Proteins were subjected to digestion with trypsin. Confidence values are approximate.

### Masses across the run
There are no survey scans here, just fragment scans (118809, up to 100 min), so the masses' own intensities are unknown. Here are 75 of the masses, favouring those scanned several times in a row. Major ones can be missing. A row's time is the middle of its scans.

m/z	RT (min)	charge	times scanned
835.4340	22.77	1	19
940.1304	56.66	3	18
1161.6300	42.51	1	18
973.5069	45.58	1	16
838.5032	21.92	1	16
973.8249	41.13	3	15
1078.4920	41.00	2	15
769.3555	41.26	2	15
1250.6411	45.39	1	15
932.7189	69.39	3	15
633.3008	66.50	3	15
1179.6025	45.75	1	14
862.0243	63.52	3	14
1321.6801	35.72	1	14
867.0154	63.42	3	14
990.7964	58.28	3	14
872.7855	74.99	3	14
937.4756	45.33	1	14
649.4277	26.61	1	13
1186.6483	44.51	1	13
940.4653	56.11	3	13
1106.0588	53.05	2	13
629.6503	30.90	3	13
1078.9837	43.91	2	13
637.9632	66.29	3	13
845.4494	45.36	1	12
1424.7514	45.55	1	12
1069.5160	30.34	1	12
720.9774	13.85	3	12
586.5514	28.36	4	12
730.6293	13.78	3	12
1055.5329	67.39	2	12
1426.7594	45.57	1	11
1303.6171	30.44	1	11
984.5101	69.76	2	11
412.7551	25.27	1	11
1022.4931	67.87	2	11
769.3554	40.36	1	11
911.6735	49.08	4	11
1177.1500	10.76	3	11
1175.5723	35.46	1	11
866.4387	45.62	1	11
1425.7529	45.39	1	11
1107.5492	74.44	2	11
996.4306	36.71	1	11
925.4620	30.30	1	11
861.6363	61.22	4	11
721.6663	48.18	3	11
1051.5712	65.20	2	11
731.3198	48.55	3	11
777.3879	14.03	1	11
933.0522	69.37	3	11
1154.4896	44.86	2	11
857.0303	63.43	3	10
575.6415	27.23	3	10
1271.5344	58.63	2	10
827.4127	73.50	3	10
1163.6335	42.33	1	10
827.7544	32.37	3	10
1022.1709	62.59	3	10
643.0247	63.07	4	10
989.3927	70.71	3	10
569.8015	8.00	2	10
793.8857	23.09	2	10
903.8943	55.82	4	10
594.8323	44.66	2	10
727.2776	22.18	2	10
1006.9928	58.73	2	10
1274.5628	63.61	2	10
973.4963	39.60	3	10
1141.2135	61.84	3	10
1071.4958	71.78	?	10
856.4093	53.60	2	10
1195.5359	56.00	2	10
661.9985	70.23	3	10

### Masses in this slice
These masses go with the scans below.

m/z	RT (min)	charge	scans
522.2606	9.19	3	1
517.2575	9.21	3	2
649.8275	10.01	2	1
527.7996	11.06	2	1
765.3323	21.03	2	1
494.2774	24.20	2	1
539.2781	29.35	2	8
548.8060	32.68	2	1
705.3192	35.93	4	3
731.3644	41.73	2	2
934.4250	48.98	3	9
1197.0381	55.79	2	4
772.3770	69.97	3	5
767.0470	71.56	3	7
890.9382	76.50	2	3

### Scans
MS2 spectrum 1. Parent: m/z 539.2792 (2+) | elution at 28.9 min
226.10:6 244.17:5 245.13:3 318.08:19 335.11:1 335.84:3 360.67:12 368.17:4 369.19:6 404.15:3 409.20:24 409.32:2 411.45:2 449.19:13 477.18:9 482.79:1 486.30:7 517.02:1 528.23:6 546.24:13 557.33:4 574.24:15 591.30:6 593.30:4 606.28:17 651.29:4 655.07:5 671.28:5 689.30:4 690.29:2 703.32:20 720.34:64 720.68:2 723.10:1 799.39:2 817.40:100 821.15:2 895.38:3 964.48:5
Likeliest peptide: FLPESEEVK
Confidence: secure
Fragment ions: 360.67 (y6^2+) | 409.20 (y7^2+) | 591.30 (y5) | 720.34 (y6) | 799.39 (y7-18) | 817.40 (y7)

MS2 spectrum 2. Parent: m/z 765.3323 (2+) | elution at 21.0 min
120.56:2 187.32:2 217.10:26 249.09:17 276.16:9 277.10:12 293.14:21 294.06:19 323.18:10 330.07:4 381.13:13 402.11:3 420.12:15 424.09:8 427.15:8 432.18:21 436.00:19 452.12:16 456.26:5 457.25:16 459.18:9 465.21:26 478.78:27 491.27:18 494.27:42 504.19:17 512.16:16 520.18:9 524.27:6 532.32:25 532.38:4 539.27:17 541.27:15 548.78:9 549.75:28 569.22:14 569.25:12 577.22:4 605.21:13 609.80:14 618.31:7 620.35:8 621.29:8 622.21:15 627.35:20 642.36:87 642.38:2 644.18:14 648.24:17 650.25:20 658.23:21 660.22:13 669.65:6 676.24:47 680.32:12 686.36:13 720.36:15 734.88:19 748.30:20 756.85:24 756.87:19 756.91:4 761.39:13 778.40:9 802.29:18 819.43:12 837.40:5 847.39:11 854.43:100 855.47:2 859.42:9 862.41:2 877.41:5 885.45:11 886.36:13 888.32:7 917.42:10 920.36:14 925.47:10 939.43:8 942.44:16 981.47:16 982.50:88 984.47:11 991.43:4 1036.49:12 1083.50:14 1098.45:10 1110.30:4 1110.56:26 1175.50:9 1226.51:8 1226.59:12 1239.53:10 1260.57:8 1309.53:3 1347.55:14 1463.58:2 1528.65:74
Likeliest peptide: SGC(+57.02)N(+0.98)GAGAPDPLQER
Confidence: secure
Fragment ions: 277.10 (a3) | 402.11 (b4-18) | 420.12 (b4) | 605.21 (b7) | 642.36 (y5) | 648.24 (a8) | 658.23 (b8-18) | 676.24 (b8) | 837.40 (y7-17) | 854.43 (y7) | 888.32 (b10) | 925.47 (y8) | 982.50 (y9) | 1036.49 (y10-17) | 1098.45 (b12) | 1110.56 (y11) | 1226.51 (b13)

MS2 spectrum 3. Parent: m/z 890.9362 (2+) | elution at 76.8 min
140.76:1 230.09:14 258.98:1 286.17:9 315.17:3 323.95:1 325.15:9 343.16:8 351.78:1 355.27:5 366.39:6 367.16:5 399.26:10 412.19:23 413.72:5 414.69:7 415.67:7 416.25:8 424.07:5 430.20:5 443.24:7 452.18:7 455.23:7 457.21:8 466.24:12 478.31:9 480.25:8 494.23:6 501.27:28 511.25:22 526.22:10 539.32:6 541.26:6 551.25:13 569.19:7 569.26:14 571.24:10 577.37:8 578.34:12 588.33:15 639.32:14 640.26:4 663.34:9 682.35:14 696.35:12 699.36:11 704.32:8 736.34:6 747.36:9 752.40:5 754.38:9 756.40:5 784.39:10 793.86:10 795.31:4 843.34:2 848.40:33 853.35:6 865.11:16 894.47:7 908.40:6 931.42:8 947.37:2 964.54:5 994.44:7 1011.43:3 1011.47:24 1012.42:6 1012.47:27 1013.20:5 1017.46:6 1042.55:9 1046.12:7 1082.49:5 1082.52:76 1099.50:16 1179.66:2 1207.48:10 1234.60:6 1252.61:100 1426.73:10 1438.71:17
Likeliest peptide: DNLSVGLAYMENWLR
Confidence: secure
Fragment ions: 315.17 (a3) | 325.15 (b3-18) | 343.16 (b3) | 412.19 (b4-18) | 430.20 (b4) | 511.25 (b5-18) | 569.26 (b6-17) | 588.33 (y4) | 682.35 (b7-17) | 699.36 (b7) | 752.40 (b8-18) | 848.40 (y6) | 994.44 (y7-17) | 1011.47 (y7) | 1012.47 (y7 iso1) | 1082.52 (y8) | 1234.60 (y10-18) | 1252.61 (y10) | 1438.71 (y12)

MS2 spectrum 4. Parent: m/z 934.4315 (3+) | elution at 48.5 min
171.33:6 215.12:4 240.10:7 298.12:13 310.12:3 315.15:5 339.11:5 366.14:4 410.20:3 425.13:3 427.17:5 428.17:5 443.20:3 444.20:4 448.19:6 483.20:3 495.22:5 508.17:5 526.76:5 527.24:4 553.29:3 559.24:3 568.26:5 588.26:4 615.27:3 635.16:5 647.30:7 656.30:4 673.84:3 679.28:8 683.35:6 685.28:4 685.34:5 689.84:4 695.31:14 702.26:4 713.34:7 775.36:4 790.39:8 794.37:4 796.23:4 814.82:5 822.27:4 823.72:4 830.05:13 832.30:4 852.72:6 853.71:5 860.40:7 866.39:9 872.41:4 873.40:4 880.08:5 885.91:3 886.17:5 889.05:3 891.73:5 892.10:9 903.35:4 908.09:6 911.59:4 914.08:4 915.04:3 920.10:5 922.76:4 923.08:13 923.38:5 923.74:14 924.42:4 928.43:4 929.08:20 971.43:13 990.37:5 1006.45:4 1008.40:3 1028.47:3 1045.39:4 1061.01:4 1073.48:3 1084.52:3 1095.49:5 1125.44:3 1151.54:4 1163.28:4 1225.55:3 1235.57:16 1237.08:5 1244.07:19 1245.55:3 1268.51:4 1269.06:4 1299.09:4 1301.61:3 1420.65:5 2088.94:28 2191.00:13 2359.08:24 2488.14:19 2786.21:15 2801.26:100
Likeliest peptide: WQQGNVFSC(+57.02)SVMHEALHNHYTQK
Confidence: probable
Fragment ions: 298.12 (b2-17) | 443.20 (b3) | 483.20 (b4-17) | 713.34 (b6) | 790.39 (y6) | 860.40 (b7) | 872.41 (y22^3+) | 928.43 (prec-18^3+) | 971.43 (y16^2+) | 1006.45 (b17^2+) | 1151.54 (y19^2+) | 1235.57 (y21-17^2+) | 1244.07 (y21^2+) | 1299.09 (y22-18^2+) | 2088.94 (y17) | 2359.08 (y20) | 2801.26 (prec)

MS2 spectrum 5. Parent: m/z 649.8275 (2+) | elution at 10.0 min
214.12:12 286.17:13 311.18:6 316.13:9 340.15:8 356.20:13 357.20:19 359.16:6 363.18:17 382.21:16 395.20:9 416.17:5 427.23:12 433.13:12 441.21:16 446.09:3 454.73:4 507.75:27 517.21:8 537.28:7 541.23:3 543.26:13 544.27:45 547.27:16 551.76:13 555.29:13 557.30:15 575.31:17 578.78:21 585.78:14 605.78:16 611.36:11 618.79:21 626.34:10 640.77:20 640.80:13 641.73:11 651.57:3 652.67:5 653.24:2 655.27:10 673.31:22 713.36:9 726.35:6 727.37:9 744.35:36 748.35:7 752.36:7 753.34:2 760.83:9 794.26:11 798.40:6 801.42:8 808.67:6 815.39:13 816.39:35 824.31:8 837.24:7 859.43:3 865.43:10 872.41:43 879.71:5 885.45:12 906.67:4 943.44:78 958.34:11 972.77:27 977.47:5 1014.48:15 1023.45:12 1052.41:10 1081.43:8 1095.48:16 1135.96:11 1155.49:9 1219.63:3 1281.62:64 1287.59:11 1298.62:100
Likeliest peptide: AAAAAAGAAEGPGDAK
Confidence: probable
Fragment ions: 356.20 (b5) | 427.23 (b6) | 507.75 (y12^2+) | 537.28 (b8-18) | 543.26 (y13^2+) | 544.27 (y6) | 555.29 (b8) | 578.78 (y14^2+) | 605.78 (y15-17^2+) | 640.80 (prec-18^2+) | 673.31 (y7) | 726.35 (y8-18) | 744.35 (y8) | 815.39 (y9) | 872.41 (y10) | 943.44 (y11) | 1014.48 (y12)

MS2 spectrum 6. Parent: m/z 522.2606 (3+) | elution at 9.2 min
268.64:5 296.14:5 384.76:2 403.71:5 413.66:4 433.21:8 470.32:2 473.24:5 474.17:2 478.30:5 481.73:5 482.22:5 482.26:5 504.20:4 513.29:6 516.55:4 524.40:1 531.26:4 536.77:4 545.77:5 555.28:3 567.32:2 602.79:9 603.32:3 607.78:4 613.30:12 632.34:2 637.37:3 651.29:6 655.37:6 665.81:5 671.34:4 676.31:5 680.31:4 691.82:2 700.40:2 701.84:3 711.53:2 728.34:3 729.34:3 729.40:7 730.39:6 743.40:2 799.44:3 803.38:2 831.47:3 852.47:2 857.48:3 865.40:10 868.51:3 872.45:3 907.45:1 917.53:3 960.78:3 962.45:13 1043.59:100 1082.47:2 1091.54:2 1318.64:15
Likeliest peptide: FVNNKPHDSH(+15.99)PTR
Confidence: uncertain
Alternative assignments: FVNNKPHDSHP(+15.99)TR - outside chance
These differ only in where the modification sits.
Fragment ions for the leading candidate: 481.73 (y8^2+) | 536.77 (y9-18^2+) | 545.77 (y9^2+) | 602.79 (y10^2+) | 603.32 (b5) | 613.30 (y5) | 651.29 (y11-17^2+) | 728.34 (y6) | 865.40 (y7) | 962.45 (y8) | 1318.64 (y11)

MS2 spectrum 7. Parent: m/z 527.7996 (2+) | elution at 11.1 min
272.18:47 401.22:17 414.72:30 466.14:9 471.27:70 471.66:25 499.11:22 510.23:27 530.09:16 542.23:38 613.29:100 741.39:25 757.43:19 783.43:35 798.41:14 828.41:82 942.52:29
Likeliest peptide: ILSKPDEPR
Confidence: secure
Fragment ions: 272.18 (y2) | 401.22 (y3) | 414.72 (y7^2+) | 613.29 (y5) | 741.39 (y6) | 783.43 (b7) | 828.41 (y7)

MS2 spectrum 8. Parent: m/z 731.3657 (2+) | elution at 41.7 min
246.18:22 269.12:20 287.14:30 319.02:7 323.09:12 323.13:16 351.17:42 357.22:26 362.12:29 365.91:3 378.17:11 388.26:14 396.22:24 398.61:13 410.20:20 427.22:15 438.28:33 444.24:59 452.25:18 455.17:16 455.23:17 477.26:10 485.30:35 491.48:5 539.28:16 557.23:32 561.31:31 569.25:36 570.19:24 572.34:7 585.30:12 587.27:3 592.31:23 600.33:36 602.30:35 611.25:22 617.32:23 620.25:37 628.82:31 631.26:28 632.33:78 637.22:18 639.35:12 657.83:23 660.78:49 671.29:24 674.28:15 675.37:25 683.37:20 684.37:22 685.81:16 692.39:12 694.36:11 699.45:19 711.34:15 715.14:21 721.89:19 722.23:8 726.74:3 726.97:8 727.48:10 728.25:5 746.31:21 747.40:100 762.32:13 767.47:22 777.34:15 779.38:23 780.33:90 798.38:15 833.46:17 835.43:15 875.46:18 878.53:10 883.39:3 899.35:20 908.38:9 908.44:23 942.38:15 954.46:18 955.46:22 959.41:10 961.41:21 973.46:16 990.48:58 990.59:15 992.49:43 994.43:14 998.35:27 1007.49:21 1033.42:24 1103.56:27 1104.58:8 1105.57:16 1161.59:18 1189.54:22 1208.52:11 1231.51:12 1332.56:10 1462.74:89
Likeliest peptide: EAGTLDQFDPAAVK
Confidence: secure
Fragment ions: 246.18 (y2) | 388.26 (y4) | 485.30 (y5) | 569.25 (b6-18) | 587.27 (b6) | 600.33 (y6) | 657.83 (y13-18^2+) | 747.40 (y7) | 875.46 (y8) | 959.41 (b9-18) | 973.46 (y9-17) | 990.48 (y9) | 1103.56 (y10)

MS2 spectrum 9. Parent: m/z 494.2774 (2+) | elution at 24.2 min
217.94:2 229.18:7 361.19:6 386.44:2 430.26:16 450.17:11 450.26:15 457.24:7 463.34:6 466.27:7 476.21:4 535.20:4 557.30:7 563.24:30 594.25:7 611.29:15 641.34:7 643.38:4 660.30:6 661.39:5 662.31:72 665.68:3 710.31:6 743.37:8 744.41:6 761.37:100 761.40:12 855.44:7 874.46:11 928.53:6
Likeliest peptide: LLVVSDGER
Confidence: secure
Fragment ions: 476.21 (y4) | 563.24 (y5) | 662.31 (y6) | 743.37 (y7-18) | 761.37 (y7) | 874.46 (y8)

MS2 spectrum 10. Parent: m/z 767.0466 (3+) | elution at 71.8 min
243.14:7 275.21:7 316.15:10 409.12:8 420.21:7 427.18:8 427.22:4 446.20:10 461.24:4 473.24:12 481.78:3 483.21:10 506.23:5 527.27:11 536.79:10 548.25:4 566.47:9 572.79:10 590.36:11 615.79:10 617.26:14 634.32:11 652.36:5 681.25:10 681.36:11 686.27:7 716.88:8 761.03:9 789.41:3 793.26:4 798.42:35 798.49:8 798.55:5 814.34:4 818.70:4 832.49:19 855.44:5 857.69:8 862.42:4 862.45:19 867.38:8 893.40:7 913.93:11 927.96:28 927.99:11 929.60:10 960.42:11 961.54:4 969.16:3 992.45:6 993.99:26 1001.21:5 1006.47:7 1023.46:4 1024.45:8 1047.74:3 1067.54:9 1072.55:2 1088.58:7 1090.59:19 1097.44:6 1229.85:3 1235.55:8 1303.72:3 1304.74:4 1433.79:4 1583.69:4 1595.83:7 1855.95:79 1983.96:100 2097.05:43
Likeliest peptide: SDLEMQYETLQEELMALKK
Confidence: secure
Fragment ions: 275.21 (y2) | 316.15 (b3) | 427.18 (b4-18) | 536.79 (y9-17^2+) | 590.36 (y5) | 652.36 (y11^2+) | 686.27 (b6-18) | 716.88 (y12^2+) | 761.03 (prec-18^3+) | 789.41 (y13-18^2+) | 798.42 (y13^2+) | 832.49 (y7) | 862.45 (y14^2+) | 927.96 (y15^2+) | 961.54 (y8) | 1072.55 (y9-17) | 1097.44 (b9) | 1303.72 (y11) | 1595.83 (y13) | 1983.96 (y16) | 2097.05 (y17)

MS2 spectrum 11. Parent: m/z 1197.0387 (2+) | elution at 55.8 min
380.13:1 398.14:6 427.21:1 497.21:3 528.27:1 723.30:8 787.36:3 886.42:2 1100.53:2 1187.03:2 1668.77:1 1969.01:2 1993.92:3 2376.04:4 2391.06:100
Likeliest peptide: unidentified

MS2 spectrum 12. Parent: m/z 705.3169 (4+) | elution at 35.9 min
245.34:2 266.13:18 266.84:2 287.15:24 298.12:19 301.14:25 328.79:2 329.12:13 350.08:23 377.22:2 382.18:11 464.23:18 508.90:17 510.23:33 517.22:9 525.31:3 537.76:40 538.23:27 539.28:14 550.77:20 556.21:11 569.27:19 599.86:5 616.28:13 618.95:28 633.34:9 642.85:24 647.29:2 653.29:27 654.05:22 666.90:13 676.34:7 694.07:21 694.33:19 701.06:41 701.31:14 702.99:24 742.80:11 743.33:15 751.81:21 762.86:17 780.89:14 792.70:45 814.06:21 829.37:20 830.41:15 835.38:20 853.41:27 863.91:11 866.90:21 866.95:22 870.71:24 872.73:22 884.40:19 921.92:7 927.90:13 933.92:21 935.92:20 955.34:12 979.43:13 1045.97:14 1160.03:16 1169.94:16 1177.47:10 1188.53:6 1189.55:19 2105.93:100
Likeliest peptide: WQQGN(+0.98)VFSC(+57.02)SVM(+15.99)HEALHNHYTQK
Confidence: uncertain
Alternative assignments: WQEGNVFSC(+57.02)SVM(+15.99)HEALHNHYTQK - outside chance; WQQGN(+0.98)VFSC(+57.02)SVMH(+15.99)EALHNHYTQK - outside chance
Fragment ions for the leading candidate: 287.15 (a2) | 298.12 (b2-17) | 464.23 (y7^2+) | 508.90 (y12^3+) | 539.28 (y4) | 653.29 (y16^3+) | 676.34 (y5) | 701.06 (prec-17^4+) | 701.31 (prec-17^4+ iso1) | 762.86 (y12^2+) | 792.70 (y20^3+) | 835.38 (y21^3+) | 935.92 (y15^2+) | 979.43 (y16^2+) | 1160.03 (y19^2+) | 1177.47 (b10-18) | 1188.53 (y20^2+)

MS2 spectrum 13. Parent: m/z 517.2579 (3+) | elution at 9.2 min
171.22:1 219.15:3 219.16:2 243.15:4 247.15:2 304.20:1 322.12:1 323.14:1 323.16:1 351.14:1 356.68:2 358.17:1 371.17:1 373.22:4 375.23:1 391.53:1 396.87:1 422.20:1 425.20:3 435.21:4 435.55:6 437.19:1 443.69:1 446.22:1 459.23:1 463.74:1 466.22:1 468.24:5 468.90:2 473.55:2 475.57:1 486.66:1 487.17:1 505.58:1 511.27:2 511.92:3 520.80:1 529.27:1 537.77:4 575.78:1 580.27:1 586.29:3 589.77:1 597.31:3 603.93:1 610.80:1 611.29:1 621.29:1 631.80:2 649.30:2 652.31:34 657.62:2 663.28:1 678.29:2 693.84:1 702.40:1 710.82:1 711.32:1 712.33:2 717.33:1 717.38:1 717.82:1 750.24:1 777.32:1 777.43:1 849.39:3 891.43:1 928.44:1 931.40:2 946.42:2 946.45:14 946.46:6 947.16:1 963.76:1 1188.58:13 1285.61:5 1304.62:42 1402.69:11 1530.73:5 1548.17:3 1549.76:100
Likeliest peptide: FVN(+0.98)NKPHDSHPTR
Confidence: probable
Alternative assignments: FVNN(+0.98)KPHDSHPTR - outside chance
These differ only in where the modification sits.
Fragment ions for the leading candidate: 219.15 (a2) | 358.17 (int(N(+0.98)NK)) | 373.22 (y3) | 425.20 (y7^2+) | 435.21 (y11^3+) | 435.55 (y11^3+ iso1) | 537.77 (y9^2+) | 580.27 (b10-18^2+) | 586.29 (y10-17^2+) | 597.31 (y5) | 652.31 (y11^2+) | 712.33 (y6) | 849.39 (y7) | 928.44 (y8-18) | 946.45 (y8) | 1188.58 (y10) | 1285.61 (y11-18) | 1402.69 (y12)

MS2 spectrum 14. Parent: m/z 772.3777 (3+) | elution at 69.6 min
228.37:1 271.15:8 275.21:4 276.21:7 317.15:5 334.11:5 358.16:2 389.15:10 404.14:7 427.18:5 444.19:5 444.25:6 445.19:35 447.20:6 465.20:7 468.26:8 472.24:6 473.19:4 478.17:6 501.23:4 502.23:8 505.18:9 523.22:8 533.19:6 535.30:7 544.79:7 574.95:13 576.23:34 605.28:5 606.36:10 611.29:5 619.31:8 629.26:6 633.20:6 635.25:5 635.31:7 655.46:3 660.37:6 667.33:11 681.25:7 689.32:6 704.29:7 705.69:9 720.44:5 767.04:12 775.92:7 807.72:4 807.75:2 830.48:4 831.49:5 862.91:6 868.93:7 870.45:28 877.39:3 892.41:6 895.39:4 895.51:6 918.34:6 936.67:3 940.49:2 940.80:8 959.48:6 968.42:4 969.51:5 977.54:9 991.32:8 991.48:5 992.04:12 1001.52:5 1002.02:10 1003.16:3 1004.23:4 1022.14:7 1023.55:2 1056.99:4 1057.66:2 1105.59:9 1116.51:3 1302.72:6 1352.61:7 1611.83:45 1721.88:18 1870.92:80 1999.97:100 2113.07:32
Relative to scan 10, this peptide measures about 15.99 Da heavier. The peaks in common include that scan's y2. Moved by the same mass, divided by the ion's charge: that scan's y5 to 606.36, y8 to 977.54, y11^2+ to 660.37, y13 to 1611.83, y14^2+ to 870.45.
Likeliest peptide: SDLEMQYETLQEELM(+15.99)ALKK
Confidence: secure
Fragment ions: 275.21 (y2) | 358.16 (int(DLE)) | 389.15 (int(EMQ)) | 427.18 (b4-18) | 445.19 (b4) | 472.24 (int(ETLQ)) | 502.23 (int(LEMQ)) | 544.79 (y9-17^2+) | 576.23 (b5) | 606.36 (y5) | 660.37 (y11^2+) | 667.33 (y16^3+) | 704.29 (b6) | 830.48 (y7-18) | 870.45 (y14^2+) | 977.54 (y8) | 991.48 (y16-18^2+) | 1105.59 (y9) | 1302.72 (y11-17) | 1611.83 (y13) | 1721.88 (y14-18) | 1870.92 (y15) | 1999.97 (y16) | 2113.07 (y17)

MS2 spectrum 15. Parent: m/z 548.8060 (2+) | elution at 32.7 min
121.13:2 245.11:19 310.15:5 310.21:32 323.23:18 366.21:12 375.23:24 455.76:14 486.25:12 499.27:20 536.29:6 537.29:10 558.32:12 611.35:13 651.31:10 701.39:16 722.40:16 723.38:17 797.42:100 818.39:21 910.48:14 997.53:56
Likeliest peptide: VSLADVHLDK
Confidence: secure
Fragment ions: 245.11 (y2-17) | 375.23 (y3) | 455.76 (y8^2+) | 486.25 (b5) | 499.27 (y9^2+) | 611.35 (y5) | 722.40 (b7) | 797.42 (y7) | 997.53 (y9)

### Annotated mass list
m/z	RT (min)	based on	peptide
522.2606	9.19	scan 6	FVNNKPHDSH(+15.99)PTR (only a guess)
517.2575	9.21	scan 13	FVN(+0.98)NKPHDSHPTR (site uncertain)
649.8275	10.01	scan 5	AAAAAAGAAEGPGDAK
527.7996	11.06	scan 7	ILSKPDEPR
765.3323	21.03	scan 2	SGC(+57.02)N(+0.98)GAGAPDPLQER
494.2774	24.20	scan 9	LLVVSDGER
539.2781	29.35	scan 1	FLPESEEVK
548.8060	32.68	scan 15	VSLADVHLDK
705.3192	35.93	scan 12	WQQGN(+0.98)VFSC(+57.02)SVM(+15.99)HEALHNHYTQK (only a guess)
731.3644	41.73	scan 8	EAGTLDQFDPAAVK
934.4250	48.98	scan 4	WQQGNVFSC(+57.02)SVMHEALHNHYTQK
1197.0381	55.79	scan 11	no label
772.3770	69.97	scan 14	SDLEMQYETLQEELM(+15.99)ALKK
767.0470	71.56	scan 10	SDLEMQYETLQEELMALKK
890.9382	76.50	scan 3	DNLSVGLAYMENWLR